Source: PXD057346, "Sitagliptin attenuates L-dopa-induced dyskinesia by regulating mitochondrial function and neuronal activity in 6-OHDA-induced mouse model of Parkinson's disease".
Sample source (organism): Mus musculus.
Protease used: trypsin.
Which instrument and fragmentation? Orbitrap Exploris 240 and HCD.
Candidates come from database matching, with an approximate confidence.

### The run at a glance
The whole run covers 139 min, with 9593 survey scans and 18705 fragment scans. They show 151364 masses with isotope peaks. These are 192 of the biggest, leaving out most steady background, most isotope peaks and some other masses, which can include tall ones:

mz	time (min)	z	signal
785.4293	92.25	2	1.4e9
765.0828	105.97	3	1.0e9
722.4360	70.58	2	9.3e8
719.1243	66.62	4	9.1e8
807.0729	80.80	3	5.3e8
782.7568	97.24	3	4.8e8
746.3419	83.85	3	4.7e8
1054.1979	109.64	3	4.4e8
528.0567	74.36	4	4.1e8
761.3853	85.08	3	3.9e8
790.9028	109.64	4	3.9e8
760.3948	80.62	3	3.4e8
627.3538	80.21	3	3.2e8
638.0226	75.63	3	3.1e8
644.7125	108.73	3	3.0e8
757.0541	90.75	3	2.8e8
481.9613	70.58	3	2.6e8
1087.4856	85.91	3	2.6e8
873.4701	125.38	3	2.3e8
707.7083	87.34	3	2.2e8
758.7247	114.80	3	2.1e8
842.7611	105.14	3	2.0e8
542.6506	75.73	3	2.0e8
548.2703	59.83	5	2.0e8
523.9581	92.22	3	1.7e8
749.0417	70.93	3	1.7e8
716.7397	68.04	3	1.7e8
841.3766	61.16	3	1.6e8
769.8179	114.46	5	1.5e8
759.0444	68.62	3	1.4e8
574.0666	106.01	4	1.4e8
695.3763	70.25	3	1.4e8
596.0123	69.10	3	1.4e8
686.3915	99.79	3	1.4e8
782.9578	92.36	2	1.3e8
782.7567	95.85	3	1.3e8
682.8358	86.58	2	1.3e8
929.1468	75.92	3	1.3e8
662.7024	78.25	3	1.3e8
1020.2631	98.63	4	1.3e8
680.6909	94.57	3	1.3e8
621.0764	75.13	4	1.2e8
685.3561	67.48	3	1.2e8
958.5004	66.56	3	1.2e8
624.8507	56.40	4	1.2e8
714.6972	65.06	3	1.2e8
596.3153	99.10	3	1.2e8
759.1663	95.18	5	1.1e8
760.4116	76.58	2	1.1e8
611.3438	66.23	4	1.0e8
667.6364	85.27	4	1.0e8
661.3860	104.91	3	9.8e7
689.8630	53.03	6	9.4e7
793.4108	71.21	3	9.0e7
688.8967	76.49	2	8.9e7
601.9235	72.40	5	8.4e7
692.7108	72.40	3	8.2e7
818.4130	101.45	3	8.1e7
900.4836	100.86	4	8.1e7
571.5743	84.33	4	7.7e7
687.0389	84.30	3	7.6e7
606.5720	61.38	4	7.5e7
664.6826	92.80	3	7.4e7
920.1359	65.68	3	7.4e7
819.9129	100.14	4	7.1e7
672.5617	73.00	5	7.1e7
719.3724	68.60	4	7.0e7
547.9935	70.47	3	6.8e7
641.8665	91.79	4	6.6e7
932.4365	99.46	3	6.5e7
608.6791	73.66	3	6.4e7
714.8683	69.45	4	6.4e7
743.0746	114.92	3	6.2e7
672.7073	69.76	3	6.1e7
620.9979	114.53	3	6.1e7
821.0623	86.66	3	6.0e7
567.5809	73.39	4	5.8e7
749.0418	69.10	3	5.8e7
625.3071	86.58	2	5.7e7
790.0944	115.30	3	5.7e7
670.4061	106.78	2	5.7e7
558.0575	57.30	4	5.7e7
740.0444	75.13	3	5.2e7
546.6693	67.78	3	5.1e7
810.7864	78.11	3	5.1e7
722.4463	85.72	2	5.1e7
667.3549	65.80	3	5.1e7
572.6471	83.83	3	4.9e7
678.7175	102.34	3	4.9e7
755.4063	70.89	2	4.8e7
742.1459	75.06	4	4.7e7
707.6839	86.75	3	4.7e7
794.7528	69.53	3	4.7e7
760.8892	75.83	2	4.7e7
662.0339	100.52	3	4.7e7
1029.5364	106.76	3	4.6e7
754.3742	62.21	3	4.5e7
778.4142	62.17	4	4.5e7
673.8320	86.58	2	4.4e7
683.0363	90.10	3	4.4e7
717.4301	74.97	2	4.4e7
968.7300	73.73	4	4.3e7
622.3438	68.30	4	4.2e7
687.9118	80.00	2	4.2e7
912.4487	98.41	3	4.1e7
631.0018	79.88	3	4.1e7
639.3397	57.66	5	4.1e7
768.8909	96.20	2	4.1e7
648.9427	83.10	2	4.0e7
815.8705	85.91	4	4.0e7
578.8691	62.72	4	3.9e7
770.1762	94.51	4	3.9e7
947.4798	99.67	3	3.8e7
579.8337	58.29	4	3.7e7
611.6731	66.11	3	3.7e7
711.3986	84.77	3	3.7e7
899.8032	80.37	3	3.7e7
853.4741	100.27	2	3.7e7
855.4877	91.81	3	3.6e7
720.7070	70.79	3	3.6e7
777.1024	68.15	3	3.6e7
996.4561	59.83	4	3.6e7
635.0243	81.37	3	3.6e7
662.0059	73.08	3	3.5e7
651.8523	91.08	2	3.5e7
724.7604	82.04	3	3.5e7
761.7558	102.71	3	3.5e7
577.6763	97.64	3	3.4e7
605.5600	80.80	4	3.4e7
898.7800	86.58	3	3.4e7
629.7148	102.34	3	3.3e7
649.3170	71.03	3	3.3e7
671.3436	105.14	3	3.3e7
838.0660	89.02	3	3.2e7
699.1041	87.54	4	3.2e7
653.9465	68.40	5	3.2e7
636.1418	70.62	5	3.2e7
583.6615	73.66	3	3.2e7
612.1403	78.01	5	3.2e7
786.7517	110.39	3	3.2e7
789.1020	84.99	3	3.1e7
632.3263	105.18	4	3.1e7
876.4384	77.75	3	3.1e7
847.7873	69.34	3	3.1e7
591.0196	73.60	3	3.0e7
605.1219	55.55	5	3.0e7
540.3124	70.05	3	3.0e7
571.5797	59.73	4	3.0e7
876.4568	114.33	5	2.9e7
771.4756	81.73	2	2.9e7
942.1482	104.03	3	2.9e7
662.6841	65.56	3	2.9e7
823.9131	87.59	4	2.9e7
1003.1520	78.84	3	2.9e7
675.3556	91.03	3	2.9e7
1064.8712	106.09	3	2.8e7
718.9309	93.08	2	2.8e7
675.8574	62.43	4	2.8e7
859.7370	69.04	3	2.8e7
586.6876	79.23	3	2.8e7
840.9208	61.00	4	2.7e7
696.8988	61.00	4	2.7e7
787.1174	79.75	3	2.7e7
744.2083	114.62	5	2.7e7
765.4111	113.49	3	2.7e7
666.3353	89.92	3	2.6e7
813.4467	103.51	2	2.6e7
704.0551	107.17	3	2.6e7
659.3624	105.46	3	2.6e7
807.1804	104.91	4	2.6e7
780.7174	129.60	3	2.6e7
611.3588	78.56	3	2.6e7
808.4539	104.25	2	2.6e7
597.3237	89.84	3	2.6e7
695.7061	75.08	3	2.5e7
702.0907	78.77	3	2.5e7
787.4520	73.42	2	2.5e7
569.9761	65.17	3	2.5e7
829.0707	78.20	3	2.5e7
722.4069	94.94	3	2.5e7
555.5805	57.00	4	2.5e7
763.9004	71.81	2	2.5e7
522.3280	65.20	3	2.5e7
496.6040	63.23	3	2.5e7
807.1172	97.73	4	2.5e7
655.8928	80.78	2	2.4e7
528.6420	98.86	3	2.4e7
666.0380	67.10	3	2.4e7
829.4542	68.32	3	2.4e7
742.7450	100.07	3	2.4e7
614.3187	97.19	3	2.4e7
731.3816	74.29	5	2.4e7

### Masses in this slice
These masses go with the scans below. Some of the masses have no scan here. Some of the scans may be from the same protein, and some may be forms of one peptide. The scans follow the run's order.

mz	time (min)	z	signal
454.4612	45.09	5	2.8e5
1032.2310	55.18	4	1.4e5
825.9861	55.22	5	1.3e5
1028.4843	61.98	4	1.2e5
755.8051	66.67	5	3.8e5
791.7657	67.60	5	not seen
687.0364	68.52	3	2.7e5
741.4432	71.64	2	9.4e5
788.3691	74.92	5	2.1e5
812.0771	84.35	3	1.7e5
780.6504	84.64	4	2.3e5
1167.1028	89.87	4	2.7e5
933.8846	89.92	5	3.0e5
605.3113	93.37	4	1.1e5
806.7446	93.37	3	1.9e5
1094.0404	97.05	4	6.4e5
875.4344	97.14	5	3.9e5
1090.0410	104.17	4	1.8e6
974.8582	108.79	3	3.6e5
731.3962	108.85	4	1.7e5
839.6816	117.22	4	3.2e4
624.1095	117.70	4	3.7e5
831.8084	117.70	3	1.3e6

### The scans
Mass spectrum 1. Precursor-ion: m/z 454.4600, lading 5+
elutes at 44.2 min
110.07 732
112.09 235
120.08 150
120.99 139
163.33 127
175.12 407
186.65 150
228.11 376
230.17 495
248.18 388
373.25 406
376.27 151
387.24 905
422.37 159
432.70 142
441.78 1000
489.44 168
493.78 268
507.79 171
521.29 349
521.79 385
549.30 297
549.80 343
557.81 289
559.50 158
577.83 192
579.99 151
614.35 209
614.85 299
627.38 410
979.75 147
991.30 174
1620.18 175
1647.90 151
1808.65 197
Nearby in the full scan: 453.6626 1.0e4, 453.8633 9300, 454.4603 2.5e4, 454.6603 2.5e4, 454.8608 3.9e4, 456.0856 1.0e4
Putative IDs:
  [TMT6plex]-GK[TMT6plex]EHMIQNEVSILRR - 0.90
Explained peaks:
387.24	b3++
110.07	imm H
230.17	whole tag
627.38	y5-NH3+
175.12	y1+
521.79	b5++ isotope
521.29	b5++
549.80	y9-NH3++ isotope
614.85	y10++ isotope
549.30	y9-NH3++
557.81	y9++
493.78	y8++
112.09	imm R-NH3
614.35	y10++
577.83	b6++

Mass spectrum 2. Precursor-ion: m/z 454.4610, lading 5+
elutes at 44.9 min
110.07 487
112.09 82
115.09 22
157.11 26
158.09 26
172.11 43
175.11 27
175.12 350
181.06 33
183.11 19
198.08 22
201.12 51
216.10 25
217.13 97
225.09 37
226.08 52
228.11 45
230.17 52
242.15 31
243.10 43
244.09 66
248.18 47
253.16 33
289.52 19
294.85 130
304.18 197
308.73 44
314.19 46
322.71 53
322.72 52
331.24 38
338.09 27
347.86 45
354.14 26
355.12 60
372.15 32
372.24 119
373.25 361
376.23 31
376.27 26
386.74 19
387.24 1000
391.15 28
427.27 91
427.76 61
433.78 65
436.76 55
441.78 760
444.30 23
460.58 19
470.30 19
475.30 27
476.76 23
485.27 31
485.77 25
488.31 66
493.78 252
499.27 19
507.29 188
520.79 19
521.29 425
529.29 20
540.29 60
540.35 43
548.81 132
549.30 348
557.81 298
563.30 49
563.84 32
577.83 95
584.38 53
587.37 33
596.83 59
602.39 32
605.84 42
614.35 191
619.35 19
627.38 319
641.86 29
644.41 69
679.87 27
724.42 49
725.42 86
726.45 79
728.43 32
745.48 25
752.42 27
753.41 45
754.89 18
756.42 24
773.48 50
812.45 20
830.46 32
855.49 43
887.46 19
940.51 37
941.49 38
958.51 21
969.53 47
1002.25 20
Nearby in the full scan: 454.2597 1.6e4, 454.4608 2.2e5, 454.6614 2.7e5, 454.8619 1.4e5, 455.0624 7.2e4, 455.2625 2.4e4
Same precursor as scan 1. Shared peaks include scan 1's b3++, b5++, b6++, y1+, y8++, y9++ and y10++.
Putative IDs:
  [TMT6plex]-GK[TMT6plex]EHMIQNEVSILRR - 0.99
Explained peaks:
387.24	b3++
110.07	imm H
521.29	b5++
175.12	y1+
549.30	y9-NH3++
627.38	y5-NH3+
557.81	y9++
493.78	y8++
304.18	b4+++
614.35	y10++
548.81	y9-H2O++
372.24	y6++
577.83	b6++
427.27	y3-NH3+
112.09	imm R-NH3
726.45	y6-NH3+
644.41	y5+
244.09	internal NE
427.76	y7-H2O++
436.76	y7++
322.71	y5++
322.72	b2++
230.17	whole tag
226.08	internal NE-H2O
201.12	internal SI
773.48	b3+
969.53	b13++
314.19	y2-NH3+
347.86	b5+++
243.10	internal QN
855.49	y7-NH3+
540.35	y4-NH3+
605.84	y10-NH3++
372.15	internal QNE
485.27	y8-NH3++
242.15	internal IQ
641.86	b7++
679.87	y11++
354.14	internal QNE-H2O
157.11	y1-H2O+
158.09	y1-NH3+
216.10	internal NE-CO
745.48	a3+
444.30	y3+
183.11	internal SI-H2O
470.30	internal SILR
499.27	y12+++
754.89	b9-NH3++

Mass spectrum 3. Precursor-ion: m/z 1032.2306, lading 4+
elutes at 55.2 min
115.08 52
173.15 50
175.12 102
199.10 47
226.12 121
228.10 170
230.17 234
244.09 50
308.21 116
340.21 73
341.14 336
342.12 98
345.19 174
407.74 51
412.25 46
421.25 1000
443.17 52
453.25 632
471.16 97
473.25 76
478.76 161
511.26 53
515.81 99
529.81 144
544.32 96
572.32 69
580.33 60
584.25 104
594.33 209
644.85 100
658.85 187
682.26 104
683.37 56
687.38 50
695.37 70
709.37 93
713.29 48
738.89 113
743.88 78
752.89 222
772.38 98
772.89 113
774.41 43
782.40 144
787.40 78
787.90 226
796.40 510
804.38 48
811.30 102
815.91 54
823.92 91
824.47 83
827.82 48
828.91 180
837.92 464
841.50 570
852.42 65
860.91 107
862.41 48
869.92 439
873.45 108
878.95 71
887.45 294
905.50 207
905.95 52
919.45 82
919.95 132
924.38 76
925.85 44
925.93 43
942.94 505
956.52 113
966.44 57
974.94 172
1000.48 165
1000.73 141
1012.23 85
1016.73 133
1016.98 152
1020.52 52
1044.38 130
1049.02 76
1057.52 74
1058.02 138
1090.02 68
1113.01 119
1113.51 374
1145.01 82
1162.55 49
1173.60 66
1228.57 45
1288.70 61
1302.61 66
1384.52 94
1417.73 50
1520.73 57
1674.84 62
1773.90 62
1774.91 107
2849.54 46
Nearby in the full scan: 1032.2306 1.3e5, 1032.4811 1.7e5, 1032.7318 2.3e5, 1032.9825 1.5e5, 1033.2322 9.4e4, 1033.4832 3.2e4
Putative IDs:
  [TMT6plex]-DAGVK[TMT6plex]EEETSSM[Oxidation]VPQDPEDELETDDPEM[Oxidation]K[TMT6plex]R - 0.99
Explained peaks:
421.25	y5-CH4SO++
453.25	y5++
841.50	y5-CH4SO+
796.40	b11++
942.94	y14-CH4SO++
869.92	b12++
341.14	internal PQD
230.17	whole tag
787.90	b11-NH3++
752.89	b10++
594.33	b7++
905.50	y5+
658.85	b8++
345.19	b1+
974.94	y14++
529.81	b6++
919.95	b13++ isotope
1113.01	y17-CH4SO++
308.21	y3-CH4SO++
956.52	y6-CH4SO+
772.89	y11-CH4SO++ isotope
860.91	b12-H2O++
1774.91	b13-CH4SO+ isotope
682.26	internal PQDPED
584.25	internal PEDEL
175.12	y1+
772.38	y11-CH4SO++
342.12	internal DPE
471.16	internal PEDE
544.32	a4+
709.37	b9++
919.45	b13++
1145.01	y17++
787.40	b11-H2O++
743.88	b10-H2O++
473.25	b3+
340.21	y3++
572.32	b4+
1674.84	b12-CH4SO+
1773.90	b13-CH4SO+
1020.52	y6+
1417.73	b9+
713.29	internal PEDELE
804.38	y11++

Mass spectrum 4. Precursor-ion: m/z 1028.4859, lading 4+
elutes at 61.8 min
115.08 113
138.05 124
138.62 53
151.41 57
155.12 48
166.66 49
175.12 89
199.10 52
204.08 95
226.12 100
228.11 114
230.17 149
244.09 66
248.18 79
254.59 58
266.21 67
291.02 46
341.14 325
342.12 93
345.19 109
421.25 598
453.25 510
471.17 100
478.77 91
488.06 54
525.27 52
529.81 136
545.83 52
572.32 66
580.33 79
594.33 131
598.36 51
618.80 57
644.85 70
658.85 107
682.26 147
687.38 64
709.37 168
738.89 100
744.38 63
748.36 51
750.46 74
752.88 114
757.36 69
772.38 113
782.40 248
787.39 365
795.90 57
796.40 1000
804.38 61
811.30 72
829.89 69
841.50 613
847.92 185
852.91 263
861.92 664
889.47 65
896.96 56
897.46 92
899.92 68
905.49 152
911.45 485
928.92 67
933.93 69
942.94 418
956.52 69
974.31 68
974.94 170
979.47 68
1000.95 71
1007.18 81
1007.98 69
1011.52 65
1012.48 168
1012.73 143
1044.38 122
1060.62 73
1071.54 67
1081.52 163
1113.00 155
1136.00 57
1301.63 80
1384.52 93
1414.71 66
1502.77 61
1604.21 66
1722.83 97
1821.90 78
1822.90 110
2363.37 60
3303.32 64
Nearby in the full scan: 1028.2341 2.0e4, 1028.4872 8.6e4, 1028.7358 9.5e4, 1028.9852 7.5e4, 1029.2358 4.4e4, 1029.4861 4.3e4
Putative IDs:
  [TMT6plex]-DAGVK[TMT6plex]EEETSSMVPQDPEDELETDDPEM[Oxidation]K[TMT6plex]R at M+1 - 0.90
Explained peaks:
796.40	b11++
861.92	b12++
841.50	y5-CH4SO+
421.25	y5-CH4SO++
453.25	y5++
911.45	b13++
942.94	y14-CH4SO++
787.39	b11-H2O++
341.14	internal PQD
852.91	b12-H2O++
974.94	y14++
709.37	b9++
1081.52	b16++
905.49	y5+
230.17	whole tag
682.26	internal PQDPED
529.81	b6++
594.33	b7++
752.88	b10++
772.38	y11-CH4SO++
1822.90	b13+ isotope
345.19	b1+
658.85	b8++
226.12	internal PQ
471.17	internal PEDE
1722.83	b12+
342.12	internal DPE
175.12	y1+
1301.63	y9-CH4SO+
1821.90	b13+
956.52	y6-CH4SO+
244.09	internal QD
572.32	b4+
1414.71	y10-CH4SO+
804.38	y11++
1136.00	y17-H2O++
618.80	y8++

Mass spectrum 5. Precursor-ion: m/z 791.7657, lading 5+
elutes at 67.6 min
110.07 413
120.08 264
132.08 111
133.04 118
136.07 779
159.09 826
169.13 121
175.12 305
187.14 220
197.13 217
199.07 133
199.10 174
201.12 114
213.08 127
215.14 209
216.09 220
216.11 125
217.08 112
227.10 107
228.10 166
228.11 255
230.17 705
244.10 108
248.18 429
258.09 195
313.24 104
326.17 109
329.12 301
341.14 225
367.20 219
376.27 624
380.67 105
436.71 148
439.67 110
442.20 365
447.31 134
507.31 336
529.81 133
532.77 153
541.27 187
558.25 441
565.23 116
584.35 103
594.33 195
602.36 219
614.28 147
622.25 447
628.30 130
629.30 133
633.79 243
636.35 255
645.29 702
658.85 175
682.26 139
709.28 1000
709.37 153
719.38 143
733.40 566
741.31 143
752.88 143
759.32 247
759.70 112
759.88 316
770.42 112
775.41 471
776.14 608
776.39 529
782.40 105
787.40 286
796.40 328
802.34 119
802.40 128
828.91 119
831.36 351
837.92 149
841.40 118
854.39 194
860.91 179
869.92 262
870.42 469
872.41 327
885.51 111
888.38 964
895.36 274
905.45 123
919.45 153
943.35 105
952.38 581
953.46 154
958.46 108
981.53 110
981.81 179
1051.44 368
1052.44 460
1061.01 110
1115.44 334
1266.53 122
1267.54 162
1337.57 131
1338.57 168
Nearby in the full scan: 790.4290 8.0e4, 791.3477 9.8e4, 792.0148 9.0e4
Putative IDs:
  [TMT6plex]-DAGVK[TMT6plex]EEETSSM[Oxidation]VPQDPEDELETDDPEMK[TMT6plex] at M+1 - 0.80
  [TMT6plex]-DAGVK[TMT6plex]EEETSSM[Oxidation]VPQ[Deamidated]DPEDELETDDPEMK[TMT6plex] - 0.10
Deamidation and a 13C precursor both add about 1 Da.
Explained peaks for the leading candidate:
230.17	whole tag
376.27	y1+
733.40	y4+
870.42	b12++ isotope
831.36	y12-H2O++
507.31	y2+
796.40	b11++
787.40	b11-H2O++
869.92	b12++
636.35	y3+
367.20	y4++
594.33	b7++
860.91	b12-H2O++
658.85	b8++
709.37	b9++
919.45	b13++
752.88	b10++
529.81	b6++

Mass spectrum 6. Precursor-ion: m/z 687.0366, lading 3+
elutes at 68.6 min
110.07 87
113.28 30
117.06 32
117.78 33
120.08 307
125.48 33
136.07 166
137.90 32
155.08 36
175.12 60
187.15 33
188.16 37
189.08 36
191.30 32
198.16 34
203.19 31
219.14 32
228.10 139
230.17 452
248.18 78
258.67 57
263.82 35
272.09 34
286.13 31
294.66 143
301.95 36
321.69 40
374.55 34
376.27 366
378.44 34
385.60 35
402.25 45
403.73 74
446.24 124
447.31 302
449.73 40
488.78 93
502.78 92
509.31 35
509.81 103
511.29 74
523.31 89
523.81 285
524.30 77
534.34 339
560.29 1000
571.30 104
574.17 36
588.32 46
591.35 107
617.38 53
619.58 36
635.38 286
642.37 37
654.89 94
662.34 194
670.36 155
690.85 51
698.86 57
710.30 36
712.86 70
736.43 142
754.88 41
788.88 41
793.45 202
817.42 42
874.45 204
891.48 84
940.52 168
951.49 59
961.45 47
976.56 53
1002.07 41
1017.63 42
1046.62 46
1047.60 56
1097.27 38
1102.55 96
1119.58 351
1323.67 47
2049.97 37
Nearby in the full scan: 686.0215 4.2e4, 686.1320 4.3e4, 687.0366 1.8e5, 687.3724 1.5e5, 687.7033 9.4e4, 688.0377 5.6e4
Putative IDs:
  [TMT6plex]-SRDVFGLDFGTTSAK[TMT6plex] - 0.99
Explained peaks:
560.29	b8++
230.17	whole tag
376.27	y1+
1119.58	b8+
534.34	y3+
120.08	imm F
447.31	y2+
635.38	y4+
874.45	b6-NH3+
793.45	y6+
662.34	b10++
940.52	y7+
670.36	b4-NH3+
294.66	b3++
736.43	y5+
446.24	b6++
571.30	b3-NH3+
1102.55	b8-NH3+
502.78	b7++
891.48	b6+
712.86	b11++
617.38	y4-H2O+
1323.67	b10+
588.32	b3+
817.42	b5-NH3+
754.88	b12-NH3++
189.08	internal TS
286.13	internal GLD

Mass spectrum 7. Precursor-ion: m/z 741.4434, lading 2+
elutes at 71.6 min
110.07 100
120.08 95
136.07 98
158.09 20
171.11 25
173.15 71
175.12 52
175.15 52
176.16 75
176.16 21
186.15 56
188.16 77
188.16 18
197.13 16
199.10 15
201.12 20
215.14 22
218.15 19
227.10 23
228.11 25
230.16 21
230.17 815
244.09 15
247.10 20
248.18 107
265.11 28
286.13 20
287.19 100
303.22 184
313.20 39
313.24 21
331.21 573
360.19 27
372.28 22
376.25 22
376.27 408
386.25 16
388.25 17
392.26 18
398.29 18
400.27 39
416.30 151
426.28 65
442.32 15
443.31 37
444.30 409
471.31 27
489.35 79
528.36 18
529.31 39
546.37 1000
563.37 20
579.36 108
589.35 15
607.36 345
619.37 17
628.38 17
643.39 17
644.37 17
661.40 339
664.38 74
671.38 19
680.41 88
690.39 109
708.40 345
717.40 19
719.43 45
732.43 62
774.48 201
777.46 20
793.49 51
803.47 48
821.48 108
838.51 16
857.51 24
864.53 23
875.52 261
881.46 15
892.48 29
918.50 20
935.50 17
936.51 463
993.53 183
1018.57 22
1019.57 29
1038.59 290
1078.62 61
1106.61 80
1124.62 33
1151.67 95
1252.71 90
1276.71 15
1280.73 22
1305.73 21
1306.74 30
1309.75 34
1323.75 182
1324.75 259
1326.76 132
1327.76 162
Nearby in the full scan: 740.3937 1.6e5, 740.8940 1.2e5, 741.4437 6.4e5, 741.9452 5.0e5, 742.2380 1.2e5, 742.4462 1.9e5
Putative IDs:
  [TMT6plex]-TIYTIDGLK[TMT6plex] - 0.99
Explained peaks:
546.37	y3+
230.17	whole tag
331.21	b1+
936.51	b6+
444.30	b2+
376.27	y1+
708.40	b4+
607.36	b3+
661.40	y4+
1038.59	y7+
875.52	y6+
774.48	y5+
303.22	a1+
993.53	b7+
416.30	a2+
690.39	b4-H2O+
821.48	b5+
579.36	a3+
136.07	imm Y
1151.67	y8+
680.41	a4+
1106.61	b8+
489.35	y2+
426.28	b2-H2O+
732.43	precursor-H2O++
1078.62	a8+
793.49	a5+
803.47	b5-H2O+
265.11	internal YT
171.11	internal GL
857.51	y6-H2O+
215.14	internal TI
286.13	internal IDG
247.10	internal YT-H2O
918.50	b6-H2O+
528.36	y3-H2O+
643.39	y4-H2O+
644.37	y4-NH3+
197.13	internal TI-H2O
589.35	b3-H2O+

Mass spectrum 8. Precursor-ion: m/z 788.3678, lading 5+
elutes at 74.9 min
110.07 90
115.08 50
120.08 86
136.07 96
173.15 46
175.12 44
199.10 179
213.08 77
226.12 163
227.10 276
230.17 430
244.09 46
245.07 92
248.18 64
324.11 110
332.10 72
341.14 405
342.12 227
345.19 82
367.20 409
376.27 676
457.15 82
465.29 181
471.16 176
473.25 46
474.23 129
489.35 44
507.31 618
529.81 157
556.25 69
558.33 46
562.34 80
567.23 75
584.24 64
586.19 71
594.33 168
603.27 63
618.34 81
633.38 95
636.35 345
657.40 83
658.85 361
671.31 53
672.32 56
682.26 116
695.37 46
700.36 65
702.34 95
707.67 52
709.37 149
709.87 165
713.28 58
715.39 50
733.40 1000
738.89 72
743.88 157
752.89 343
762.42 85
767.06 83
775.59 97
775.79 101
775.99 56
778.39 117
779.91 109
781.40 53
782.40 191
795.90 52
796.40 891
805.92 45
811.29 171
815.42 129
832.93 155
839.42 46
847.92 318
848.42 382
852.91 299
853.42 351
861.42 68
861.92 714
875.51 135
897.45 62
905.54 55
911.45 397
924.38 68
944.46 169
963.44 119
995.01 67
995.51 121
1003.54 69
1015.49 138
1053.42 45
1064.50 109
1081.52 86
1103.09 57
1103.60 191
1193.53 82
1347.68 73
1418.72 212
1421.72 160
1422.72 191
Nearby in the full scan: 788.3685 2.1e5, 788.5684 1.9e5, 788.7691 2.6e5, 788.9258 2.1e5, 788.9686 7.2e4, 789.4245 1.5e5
Against scan 3, this peptide measures about 188.09 Da lighter. The peaks in common include scan 3's b1+, b3+, b6++, b7++, b8++, b9++, b10++ and b11++.
Putative IDs:
  [TMT6plex]-DAGVK[TMT6plex]EEETSSMVPQDPEDELETDDPEMK[TMT6plex] - 0.99
Explained peaks:
733.40	y4+
796.40	b11++
861.92	b12++
376.27	y1+
507.31	y2+
230.17	whole tag
367.20	y4++
341.14	internal PQD
911.45	b13++
848.42	y5+
658.85	b8++
853.42	b12-H2O++ isotope
636.35	y3+
752.89	b10++
852.91	b12-H2O++
227.10	internal PE
342.12	internal DPE
465.29	b5++
199.10	internal PE-CO
471.16	internal PEDE
594.33	b7++
709.87	b9++ isotope
226.12	internal PQ
743.88	b10-H2O++
529.81	b6++
709.37	b9++
1015.49	b15-NH3++
963.44	y6+
682.26	internal PQDPED
324.11	internal DPE-H2O
1064.50	y7+
245.07	internal ED
1081.52	b16++
1193.53	y8+
457.15	internal DPED
345.19	b1+
618.34	y3-H2O+
213.08	internal DP
567.23	internal PQDPE
332.10	internal TDD
700.36	b9-H2O++
584.24	internal PEDEL
713.28	internal PEDELE
715.39	y4-H2O+
473.25	b3+
244.09	internal QD

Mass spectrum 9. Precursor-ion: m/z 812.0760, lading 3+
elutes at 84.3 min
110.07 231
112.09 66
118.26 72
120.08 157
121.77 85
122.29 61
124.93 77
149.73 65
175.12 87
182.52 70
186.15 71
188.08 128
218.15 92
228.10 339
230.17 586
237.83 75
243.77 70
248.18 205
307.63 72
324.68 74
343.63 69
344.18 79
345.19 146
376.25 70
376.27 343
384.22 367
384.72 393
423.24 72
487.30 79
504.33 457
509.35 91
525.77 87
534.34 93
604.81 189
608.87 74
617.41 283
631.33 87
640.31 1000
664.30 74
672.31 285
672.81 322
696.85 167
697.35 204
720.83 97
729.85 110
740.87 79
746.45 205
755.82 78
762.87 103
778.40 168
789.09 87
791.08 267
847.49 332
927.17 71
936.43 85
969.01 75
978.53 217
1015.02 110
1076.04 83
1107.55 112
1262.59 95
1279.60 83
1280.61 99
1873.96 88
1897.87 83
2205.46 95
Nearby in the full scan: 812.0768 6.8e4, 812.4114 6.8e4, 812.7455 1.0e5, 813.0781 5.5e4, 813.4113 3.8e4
Putative IDs:
  [TMT6plex]-DFRFM[Oxidation]ATNDLMTELQK[TMT6plex] - 0.98
Explained peaks:
230.17	whole tag
504.33	y2+
376.27	y1+
847.49	y5+
672.81	b9++ isotope
672.31	b9++
617.41	y3+
978.53	y6+
746.45	y4+
697.35	y15+++
778.40	b4-NH3+
120.08	imm F
345.19	b1+
1280.61	b9-CH4SO+ isotope
631.33	b3-NH3+
1279.60	b9-CH4SO+
344.18	internal TEL
487.30	y2-NH3+
324.68	b3++
112.09	imm R-NH3

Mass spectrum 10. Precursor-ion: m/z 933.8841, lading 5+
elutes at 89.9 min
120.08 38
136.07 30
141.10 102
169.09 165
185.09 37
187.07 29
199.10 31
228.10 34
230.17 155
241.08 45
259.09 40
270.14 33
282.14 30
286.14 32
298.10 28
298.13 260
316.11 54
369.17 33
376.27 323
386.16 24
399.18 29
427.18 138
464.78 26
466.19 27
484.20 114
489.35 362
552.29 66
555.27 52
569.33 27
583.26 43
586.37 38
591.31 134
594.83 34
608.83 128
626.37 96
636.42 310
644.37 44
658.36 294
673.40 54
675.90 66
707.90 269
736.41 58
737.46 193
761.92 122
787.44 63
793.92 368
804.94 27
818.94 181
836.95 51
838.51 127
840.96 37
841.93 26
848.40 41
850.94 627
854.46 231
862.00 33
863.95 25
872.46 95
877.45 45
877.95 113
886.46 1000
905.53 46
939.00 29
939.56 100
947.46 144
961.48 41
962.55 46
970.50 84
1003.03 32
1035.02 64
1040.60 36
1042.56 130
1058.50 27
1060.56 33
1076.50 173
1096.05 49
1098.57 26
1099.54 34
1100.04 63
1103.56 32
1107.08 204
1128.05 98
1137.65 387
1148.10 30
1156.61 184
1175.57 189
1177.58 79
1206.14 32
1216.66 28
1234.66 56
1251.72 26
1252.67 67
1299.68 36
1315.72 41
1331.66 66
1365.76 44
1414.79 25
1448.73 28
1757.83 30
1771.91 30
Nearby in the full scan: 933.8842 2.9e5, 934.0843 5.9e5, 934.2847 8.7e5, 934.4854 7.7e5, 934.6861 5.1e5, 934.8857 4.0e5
Putative IDs:
  [TMT6plex]-TLRC[Carbamidomethyl]PVM[Oxidation]LVVGDNAPAEEGVVEC[Carbamidomethyl]NSK[TMT6plex]LDPTTTTFLK[TMT6plex] - 0.99
Explained peaks:
886.46	b14++
850.94	b13++
1137.65	y8+
793.92	b12++
489.35	y2+
376.27	y1+
636.42	y3+
658.36	b9++
707.90	b10++
298.13	internal PAE
1107.08	y15++
737.46	y4+
1156.61	y16++
169.09	internal AP
230.17	whole tag
427.18	internal PAEE
1042.56	y14++
608.83	b8++
838.51	y5+
484.20	internal PAEEG
877.95	b14-NH3++
141.10	internal AP-CO
939.56	y6+
1128.05	b19++
970.50	b16++
1177.58	b20++
1252.67	y9+
552.29	b7++
1035.02	b17++
1100.04	b18++ isotope
736.41	b11++
1234.66	y18++
316.11	internal EEG
673.40	internal SK[TMT6plex]LD
905.53	y12++
962.55	y13++
877.45	b14-H2O++
241.08	internal EE-H2O
1365.76	y10+
583.26	internal PAEEGV
1315.72	b9+
259.09	internal EE
586.37	internal K[TMT6plex]LD
120.08	imm F
1040.60	y7+
1099.54	b18++
369.17	internal APAE
862.00	y11++
286.14	internal EGV
1206.14	y17++
1103.56	b7+
199.10	internal PT
1771.91	b14+
1148.10	y16-NH3++
187.07	internal EG
298.10	internal EEG-H2O
1216.66	b8+
569.33	y8++
1251.72	b9-CH4SO+
841.93	b13-H2O++
1098.57	y15-NH3++
1414.79	b10+
386.16	internal VGDN

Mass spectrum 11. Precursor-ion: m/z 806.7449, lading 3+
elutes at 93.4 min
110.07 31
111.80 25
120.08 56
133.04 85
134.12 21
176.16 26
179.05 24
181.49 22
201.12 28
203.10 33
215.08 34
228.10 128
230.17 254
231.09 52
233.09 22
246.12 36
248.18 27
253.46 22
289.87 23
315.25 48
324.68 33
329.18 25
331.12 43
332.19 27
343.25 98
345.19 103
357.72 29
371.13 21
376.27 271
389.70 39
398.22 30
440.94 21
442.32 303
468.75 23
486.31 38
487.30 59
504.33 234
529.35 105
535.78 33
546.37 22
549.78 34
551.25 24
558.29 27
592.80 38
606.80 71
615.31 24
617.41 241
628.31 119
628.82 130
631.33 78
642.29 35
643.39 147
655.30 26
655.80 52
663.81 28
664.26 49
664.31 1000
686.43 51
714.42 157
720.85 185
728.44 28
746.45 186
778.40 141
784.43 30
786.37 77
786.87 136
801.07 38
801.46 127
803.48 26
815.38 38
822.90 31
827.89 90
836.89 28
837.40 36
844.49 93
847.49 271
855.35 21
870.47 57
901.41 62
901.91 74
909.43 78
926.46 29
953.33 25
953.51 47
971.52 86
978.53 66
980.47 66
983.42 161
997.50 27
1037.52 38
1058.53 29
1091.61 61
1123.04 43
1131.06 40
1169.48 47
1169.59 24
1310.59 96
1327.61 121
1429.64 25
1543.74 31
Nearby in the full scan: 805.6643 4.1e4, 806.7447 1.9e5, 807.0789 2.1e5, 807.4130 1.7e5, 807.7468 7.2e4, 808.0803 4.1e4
Relative to scan 9, this peptide measures about 15.99 Da lighter. Recurring here: scan 9's b1+, b3++, y1+, y2+, y3+, y4+, y5+ and y6+. Shifted by that mass, divided by the ion's charge: that scan's b9++ to 664.31.
Putative IDs:
  [TMT6plex]-DFRFMATNDLMTELQK[TMT6plex] - 0.99
Explained peaks:
664.31	b9++
376.27	y1+
847.49	y5+
230.17	whole tag
617.41	y3+
504.33	y2+
746.45	y4+
720.85	b10++
778.40	b4-NH3+
786.87	b11++ isotope
1327.61	b9+
345.19	b1+
1310.59	b9-NH3+
827.89	b12-H2O++
631.33	b3-NH3+
909.43	b5-NH3+
786.37	b11++
901.91	b13++ isotope
606.80	b8++
978.53	y6+
980.47	b6-NH3+
901.41	b13++
1091.61	y7+
487.30	y2-NH3+
120.08	imm F
655.80	b9-NH3++
231.09	internal TE
331.12	internal TND
389.70	b4-NH3++
486.31	y2-H2O+
1037.52	y15++
801.07	precursor-NH3+++
837.40	b12++ isotope
549.78	b7++
215.08	internal MT-H2O
203.10	internal TE-CO
324.68	b3++
398.22	b4++
926.46	b5+
836.89	b12++
728.44	y4-H2O+
997.50	b6+
655.30	b9-H2O++
233.09	internal MT

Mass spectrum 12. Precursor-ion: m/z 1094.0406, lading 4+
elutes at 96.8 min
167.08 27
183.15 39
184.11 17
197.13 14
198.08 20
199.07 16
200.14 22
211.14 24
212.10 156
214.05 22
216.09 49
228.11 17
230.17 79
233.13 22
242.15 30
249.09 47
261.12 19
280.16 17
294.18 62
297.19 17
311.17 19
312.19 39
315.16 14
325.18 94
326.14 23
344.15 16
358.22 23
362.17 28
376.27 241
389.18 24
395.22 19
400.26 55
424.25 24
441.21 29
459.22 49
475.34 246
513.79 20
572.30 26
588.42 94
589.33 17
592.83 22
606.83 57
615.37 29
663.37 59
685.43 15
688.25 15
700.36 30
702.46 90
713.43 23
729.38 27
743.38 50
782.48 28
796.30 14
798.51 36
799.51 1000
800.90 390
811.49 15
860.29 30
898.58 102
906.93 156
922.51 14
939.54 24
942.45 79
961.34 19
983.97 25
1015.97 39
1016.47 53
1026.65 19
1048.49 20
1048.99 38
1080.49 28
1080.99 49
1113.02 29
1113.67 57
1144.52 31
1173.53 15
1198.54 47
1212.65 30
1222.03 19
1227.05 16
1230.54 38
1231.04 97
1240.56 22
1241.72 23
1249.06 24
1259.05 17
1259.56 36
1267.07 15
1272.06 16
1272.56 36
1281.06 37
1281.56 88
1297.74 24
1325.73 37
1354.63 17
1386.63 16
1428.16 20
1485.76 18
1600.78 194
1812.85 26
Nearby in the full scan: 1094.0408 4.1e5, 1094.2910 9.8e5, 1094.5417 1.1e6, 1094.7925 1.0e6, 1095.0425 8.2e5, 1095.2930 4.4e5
Putative IDs:
  [TMT6plex]-QTRPVQSWLC[Carbamidomethyl]DPDAM[Oxidation]EQGDTPLTM[Oxidation]LQSQVPNIVK[TMT6plex] - 0.99
Explained peaks:
799.51	y5+
800.90	b11++
475.34	y2+
376.27	y1+
1600.78	b11+
212.10	internal PN
906.93	b13++
898.58	y6+
1231.04	b19++ isotope
325.18	internal PVQ
588.42	y3+
702.46	y4+
1281.56	b20++ isotope
230.17	whole tag
942.45	b14++
294.18	internal TPL-H2O
663.37	b9++
1113.67	y8+
606.83	b8++
400.26	y5++
1016.47	b15++ isotope
743.38	b10++
216.09	internal QS
1080.99	b16++ isotope
459.22	internal PLTM[Oxidation]
249.09	internal TM[Oxidation]
312.19	internal TPL
1015.97	b15++
183.15	internal PL-CO
1230.54	b19++
1281.06	b20++
1325.73	b9+
1272.56	b20-NH3++
1144.52	b17++
1212.65	b8+
700.36	internal PLTM[Oxidation]LQ
242.15	internal LQ
615.37	b3+
782.48	y5-NH3+
1080.49	b16++
362.17	internal LTM[Oxidation]
572.30	internal PLTM[Oxidation]L
1812.85	b13+
389.18	internal M[Oxidation]LQ
1297.74	a9+
211.14	internal PL
939.54	b6+
424.25	internal VPNI
326.14	internal QSQ-H2O
1241.72	y9+
358.22	b1+
233.13	internal M[Oxidation]L-CO
513.79	b7++
198.08	internal QS-H2O
261.12	internal M[Oxidation]L
1222.03	b19-NH3++
311.17	internal VPN
1485.76	b10+
184.11	internal PN-CO
1272.06	b20-H2O++
344.15	internal QSQ
685.43	y4-NH3+
811.49	b5+
688.25	internal PDAM[Oxidation]EQ
922.51	b6-NH3+
315.16	internal VQS
197.13	internal PV

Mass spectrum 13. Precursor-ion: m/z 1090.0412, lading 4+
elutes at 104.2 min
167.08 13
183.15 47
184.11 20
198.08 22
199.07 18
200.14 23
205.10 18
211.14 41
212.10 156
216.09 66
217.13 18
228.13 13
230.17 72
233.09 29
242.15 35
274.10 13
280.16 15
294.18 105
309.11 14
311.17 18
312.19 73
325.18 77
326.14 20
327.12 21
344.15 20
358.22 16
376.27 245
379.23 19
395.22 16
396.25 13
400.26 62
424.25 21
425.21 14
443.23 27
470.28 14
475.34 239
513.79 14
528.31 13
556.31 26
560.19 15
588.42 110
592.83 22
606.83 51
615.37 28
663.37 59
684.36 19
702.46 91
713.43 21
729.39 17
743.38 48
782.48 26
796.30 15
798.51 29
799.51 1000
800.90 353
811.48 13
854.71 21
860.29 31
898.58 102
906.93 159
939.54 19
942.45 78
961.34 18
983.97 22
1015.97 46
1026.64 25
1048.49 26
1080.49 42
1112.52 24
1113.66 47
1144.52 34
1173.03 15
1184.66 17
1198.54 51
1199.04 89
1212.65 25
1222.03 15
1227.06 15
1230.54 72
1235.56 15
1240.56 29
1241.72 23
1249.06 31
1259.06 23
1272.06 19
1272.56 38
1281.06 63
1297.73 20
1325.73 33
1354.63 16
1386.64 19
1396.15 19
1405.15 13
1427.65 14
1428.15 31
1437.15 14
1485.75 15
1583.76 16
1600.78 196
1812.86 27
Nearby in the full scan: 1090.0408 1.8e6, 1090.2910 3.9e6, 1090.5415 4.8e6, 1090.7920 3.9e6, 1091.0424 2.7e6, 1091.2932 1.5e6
Relative to scan 12, the neutral mass is about 16.00 Da lighter. Recurring here: scan 12's y2+, y3+, y4+, y5+, y5++, y6+, y8+ and y9+.
Putative IDs:
  [TMT6plex]-QTRPVQSWLC[Carbamidomethyl]DPDAM[Oxidation]EQGDTPLTMLQSQVPNIVK[TMT6plex] - 0.99
Explained peaks:
799.51	y5+
800.90	b11++
376.27	y1+
475.34	y2+
1600.78	b11+
906.93	b13++
212.10	internal PN
588.42	y3+
294.18	internal TPL-H2O
898.58	y6+
702.46	y4+
942.45	b14++
325.18	internal PVQ
312.19	internal TPL
1230.54	b19++
230.17	whole tag
216.09	internal QS
1281.06	b20++
400.26	y5++
663.37	b9++
606.83	b8++
743.38	b10++
183.15	internal PL-CO
1113.66	y8+
1015.97	b15++
1080.49	b16++
211.14	internal PL
1272.56	b20-NH3++
242.15	internal LQ
1144.52	b17++
1325.73	b9+
1428.15	b23-NH3++
233.09	internal TM
615.37	b3+
443.23	internal PLTM
1812.86	b13+
556.31	internal PLTML
782.48	y5-NH3+
1212.65	b8+
200.14	internal VQ-CO
1241.72	y9+
198.08	internal QS-H2O
424.25	internal VPNI
344.15	internal QSQ
326.14	internal QSQ-H2O
1297.73	a9+
184.11	internal PN-CO
684.36	internal PLTMLQ
1272.06	b20-H2O++
939.54	b6+
311.17	internal VPN
205.10	internal TM-CO
1184.66	a8+
358.22	b1+
1583.76	b11-NH3+
1485.75	b10+
1222.03	b19-NH3++
560.19	internal PDAM[Oxidation]E
1173.03	b18++
513.79	b7++
470.28	b6++
1427.65	b23-H2O++
228.13	internal VQ
811.48	b5+
274.10	internal GDT

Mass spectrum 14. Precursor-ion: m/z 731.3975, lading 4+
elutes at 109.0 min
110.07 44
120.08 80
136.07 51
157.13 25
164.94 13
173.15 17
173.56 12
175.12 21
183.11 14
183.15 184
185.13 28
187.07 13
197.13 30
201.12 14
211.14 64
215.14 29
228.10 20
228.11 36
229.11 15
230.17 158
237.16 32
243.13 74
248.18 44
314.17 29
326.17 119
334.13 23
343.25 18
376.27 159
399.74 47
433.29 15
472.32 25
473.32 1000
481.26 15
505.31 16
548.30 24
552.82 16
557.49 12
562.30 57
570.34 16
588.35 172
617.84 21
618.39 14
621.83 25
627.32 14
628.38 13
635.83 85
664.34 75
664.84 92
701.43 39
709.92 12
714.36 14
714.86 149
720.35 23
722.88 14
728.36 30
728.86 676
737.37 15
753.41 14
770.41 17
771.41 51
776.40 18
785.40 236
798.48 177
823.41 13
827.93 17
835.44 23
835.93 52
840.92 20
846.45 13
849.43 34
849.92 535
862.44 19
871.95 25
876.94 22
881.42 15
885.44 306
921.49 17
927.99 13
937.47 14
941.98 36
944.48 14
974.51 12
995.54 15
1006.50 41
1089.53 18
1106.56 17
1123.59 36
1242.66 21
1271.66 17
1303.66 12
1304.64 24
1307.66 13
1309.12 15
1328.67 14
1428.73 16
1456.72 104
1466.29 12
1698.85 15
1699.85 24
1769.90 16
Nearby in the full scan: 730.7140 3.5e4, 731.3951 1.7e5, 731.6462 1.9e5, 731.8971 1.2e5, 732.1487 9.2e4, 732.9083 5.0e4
Putative IDs:
  [TMT6plex]-IREYFGQFGEIEAIELPIDPK[TMT6plex] - 0.99
Explained peaks:
473.32	y2+
728.86	b10++
849.92	b12++
885.44	b13++
785.40	b11++
183.15	internal LP-CO
798.48	y5+
588.35	y3+
376.27	y1+
230.17	whole tag
326.17	internal PID
1456.72	b10+
664.84	b9++ isotope
635.83	b8++
120.08	imm F
664.34	b9++
243.13	internal EI
211.14	internal LP
562.30	b7++
136.07	imm Y
399.74	y5++
1006.50	b15++
701.43	y4+
1123.59	b7+
941.98	b14++
237.16	y2++
215.14	internal EI-CO
314.17	internal IEA
185.13	internal AI
157.13	internal AI-CO
1699.85	b12+ isotope
334.13	internal FGE
720.35	b10-NH3++
840.92	b12-H2O++
776.40	b11-H2O++
343.25	b1+
1106.56	b7-NH3+
921.49	b5-NH3+
570.34	y3-H2O+
1698.85	b12+
995.54	b6+
229.11	internal ID
627.32	b8-NH3++
201.12	internal ID-CO
187.07	internal GE
628.38	b3+

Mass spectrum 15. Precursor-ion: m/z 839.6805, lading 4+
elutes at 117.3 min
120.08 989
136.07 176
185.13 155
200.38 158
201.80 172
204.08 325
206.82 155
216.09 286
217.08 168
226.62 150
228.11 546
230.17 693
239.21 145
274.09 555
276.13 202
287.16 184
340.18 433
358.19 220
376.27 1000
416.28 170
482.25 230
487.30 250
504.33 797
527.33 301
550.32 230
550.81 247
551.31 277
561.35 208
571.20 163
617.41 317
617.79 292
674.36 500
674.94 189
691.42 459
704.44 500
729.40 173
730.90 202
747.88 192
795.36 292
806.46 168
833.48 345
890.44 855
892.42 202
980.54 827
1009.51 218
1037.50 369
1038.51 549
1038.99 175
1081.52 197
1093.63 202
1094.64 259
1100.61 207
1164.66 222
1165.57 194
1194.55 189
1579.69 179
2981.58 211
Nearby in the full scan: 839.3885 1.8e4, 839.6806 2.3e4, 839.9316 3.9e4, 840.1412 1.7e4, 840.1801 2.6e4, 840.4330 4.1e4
Putative IDs:
  [TMT6plex]-SPLM[Oxidation]SEFQSQISSNPELAAIFESIQK[TMT6plex] - 0.99
Explained peaks:
376.27	y1+
120.08	imm F
890.44	b6+
980.54	y6+
504.33	y2+
230.17	whole tag
704.44	y4+
674.36	b4+
340.18	internal PEL
1037.50	b7+
833.48	y5+
617.41	y3+
527.33	b3+
216.09	internal QS
1094.64	y7+ isotope
487.30	y2-NH3+
482.25	internal PELAA
1164.66	y8+
1009.51	a7+
276.13	internal FQ
1093.63	y7+
730.90	y11-NH3++
217.08	internal SE
185.13	internal LA

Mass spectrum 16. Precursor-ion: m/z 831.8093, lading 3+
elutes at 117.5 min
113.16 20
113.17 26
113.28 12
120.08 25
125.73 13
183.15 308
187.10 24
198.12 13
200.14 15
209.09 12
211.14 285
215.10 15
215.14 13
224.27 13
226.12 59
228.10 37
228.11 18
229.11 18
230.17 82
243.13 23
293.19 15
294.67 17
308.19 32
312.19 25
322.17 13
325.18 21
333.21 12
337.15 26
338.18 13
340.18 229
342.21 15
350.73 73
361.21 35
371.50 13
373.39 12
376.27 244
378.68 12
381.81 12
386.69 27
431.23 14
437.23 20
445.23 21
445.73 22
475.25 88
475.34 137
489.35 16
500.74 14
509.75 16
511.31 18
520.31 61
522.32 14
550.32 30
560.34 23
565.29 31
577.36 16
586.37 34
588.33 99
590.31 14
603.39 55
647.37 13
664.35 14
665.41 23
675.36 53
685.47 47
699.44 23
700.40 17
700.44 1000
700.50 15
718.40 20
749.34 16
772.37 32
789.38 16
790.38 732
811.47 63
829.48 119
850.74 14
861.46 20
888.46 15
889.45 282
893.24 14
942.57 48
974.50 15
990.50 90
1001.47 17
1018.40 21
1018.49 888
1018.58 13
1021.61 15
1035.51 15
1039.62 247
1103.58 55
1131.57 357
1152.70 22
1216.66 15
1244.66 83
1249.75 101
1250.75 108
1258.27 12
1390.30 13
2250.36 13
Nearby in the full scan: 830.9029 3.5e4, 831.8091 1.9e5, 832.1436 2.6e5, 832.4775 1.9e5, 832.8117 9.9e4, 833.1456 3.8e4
Putative IDs:
  [TMT6plex]-MNLSDVELIPLPLEPQVK[TMT6plex] - 0.99
Explained peaks:
700.44	y4+
1018.49	b7+
790.38	b5+
1131.57	b8+
183.15	internal IP-CO
211.14	internal IP
889.45	b6+
1039.62	y7+
376.27	y1+
340.18	internal PLE
475.34	y2+
829.48	y5+
1250.75	y9+ isotope
1249.75	y9+
588.33	b3+
990.50	a7+
475.25	b2+
1244.66	b9+
230.17	whole tag
350.73	y4++
811.47	y5-H2O+
520.31	y7++
226.12	internal PQ
1103.58	a8+
603.39	y3+
675.36	b4+
942.57	y6+
361.21	b1+
586.37	y3-NH3+
308.19	internal PLP
772.37	b5-H2O+
565.29	internal PLEPQ
550.32	internal PLPLE
187.10	internal DV-CO
560.34	a3+
243.13	internal EL
1152.70	y8+
325.18	internal PQV
437.23	internal PLEP
861.46	a6+
511.31	y7-H2O++
229.11	internal VE
1001.47	b7-NH3+
1021.61	y7-H2O+
342.21	y4-NH3++
1216.66	a9+
215.10	internal DV
664.35	internal PLEPQV
198.12	internal PQ-CO
322.17	internal PLE-H2O
215.14	internal EL-CO
647.37	a4+
333.21	a1+

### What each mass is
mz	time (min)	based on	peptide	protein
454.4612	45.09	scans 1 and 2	[TMT6plex]-GK[TMT6plex]EHMIQNEVSILRR	Dclk1
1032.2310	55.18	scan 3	[TMT6plex]-DAGVK[TMT6plex]EEETSSM[Oxidation]VPQDPEDELETDDPEM[Oxidation]K[TMT6plex]R	Camk4
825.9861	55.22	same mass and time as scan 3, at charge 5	[TMT6plex]-DAGVK[TMT6plex]EEETSSM[Oxidation]VPQDPEDELETDDPEM[Oxidation]K[TMT6plex]R	Camk4
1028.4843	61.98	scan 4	[TMT6plex]-DAGVK[TMT6plex]EEETSSMVPQDPEDELETDDPEM[Oxidation]K[TMT6plex]R at M+1	Camk4
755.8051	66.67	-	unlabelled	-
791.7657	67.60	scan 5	[TMT6plex]-DAGVK[TMT6plex]EEETSSM[Oxidation]VPQDPEDELETDDPEMK[TMT6plex] at M+1 (uncertain)	Camk4
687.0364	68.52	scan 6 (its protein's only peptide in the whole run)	[TMT6plex]-SRDVFGLDFGTTSAK[TMT6plex]	Lztr1 (rests on one peptide)
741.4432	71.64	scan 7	[TMT6plex]-TIYTIDGLK[TMT6plex]	Dclk1
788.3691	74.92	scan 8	[TMT6plex]-DAGVK[TMT6plex]EEETSSMVPQDPEDELETDDPEMK[TMT6plex]	Camk4
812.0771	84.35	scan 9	[TMT6plex]-DFRFM[Oxidation]ATNDLMTELQK[TMT6plex]	Cand1
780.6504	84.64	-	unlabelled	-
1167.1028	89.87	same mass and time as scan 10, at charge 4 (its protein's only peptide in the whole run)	[TMT6plex]-TLRC[Carbamidomethyl]PVM[Oxidation]LVVGDNAPAEEGVVEC[Carbamidomethyl]NSK[TMT6plex]LDPTTTTFLK[TMT6plex]	Ndrg4 (rests on one peptide)
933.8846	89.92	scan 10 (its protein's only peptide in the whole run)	[TMT6plex]-TLRC[Carbamidomethyl]PVM[Oxidation]LVVGDNAPAEEGVVEC[Carbamidomethyl]NSK[TMT6plex]LDPTTTTFLK[TMT6plex]	Ndrg4 (rests on one peptide)
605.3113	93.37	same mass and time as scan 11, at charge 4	[TMT6plex]-DFRFMATNDLMTELQK[TMT6plex]	Cand1
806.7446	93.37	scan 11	[TMT6plex]-DFRFMATNDLMTELQK[TMT6plex]	Cand1
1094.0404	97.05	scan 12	[TMT6plex]-QTRPVQSWLC[Carbamidomethyl]DPDAM[Oxidation]EQGDTPLTM[Oxidation]LQSQVPNIVK[TMT6plex]	Cand1
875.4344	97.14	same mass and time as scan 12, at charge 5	[TMT6plex]-QTRPVQSWLC[Carbamidomethyl]DPDAM[Oxidation]EQGDTPLTM[Oxidation]LQSQVPNIVK[TMT6plex]	Cand1
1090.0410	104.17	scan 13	[TMT6plex]-QTRPVQSWLC[Carbamidomethyl]DPDAM[Oxidation]EQGDTPLTMLQSQVPNIVK[TMT6plex]	Cand1
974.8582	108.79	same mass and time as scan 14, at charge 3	[TMT6plex]-IREYFGQFGEIEAIELPIDPK[TMT6plex]	Hnrnpab
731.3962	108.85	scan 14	[TMT6plex]-IREYFGQFGEIEAIELPIDPK[TMT6plex]	Hnrnpab
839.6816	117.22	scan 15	[TMT6plex]-SPLM[Oxidation]SEFQSQISSNPELAAIFESIQK[TMT6plex]	Cand1
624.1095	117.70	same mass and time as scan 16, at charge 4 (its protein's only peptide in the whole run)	[TMT6plex]-MNLSDVELIPLPLEPQVK[TMT6plex]	Pik3c3 (rests on one peptide)
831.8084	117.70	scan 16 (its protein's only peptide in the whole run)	[TMT6plex]-MNLSDVELIPLPLEPQVK[TMT6plex]	Pik3c3 (rests on one peptide)

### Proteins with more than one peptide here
- Scans 1, 2 and 7: 2 peptides of Serine/threonine-protein kinase DCLK1 (Dclk1, Q9JLM8). These scans cover residues 107-115 and 444-458 of its 756 residues.
- Scans 3, 4, 5 and 8: 2 peptides of Calcium/calmodulin-dependent protein kinase type IV (Camk4, P08414). These scans cover residues 402-431 of its 469 residues.
- Scans 9, 11, 12, 13 and 15: 3 peptides of Cullin-associated NEDD8-dissociated protein 1 (Cand1, Q6ZQ38). These scans cover residues 21-36, 404-437 and 1192-1217 of its 1230 residues.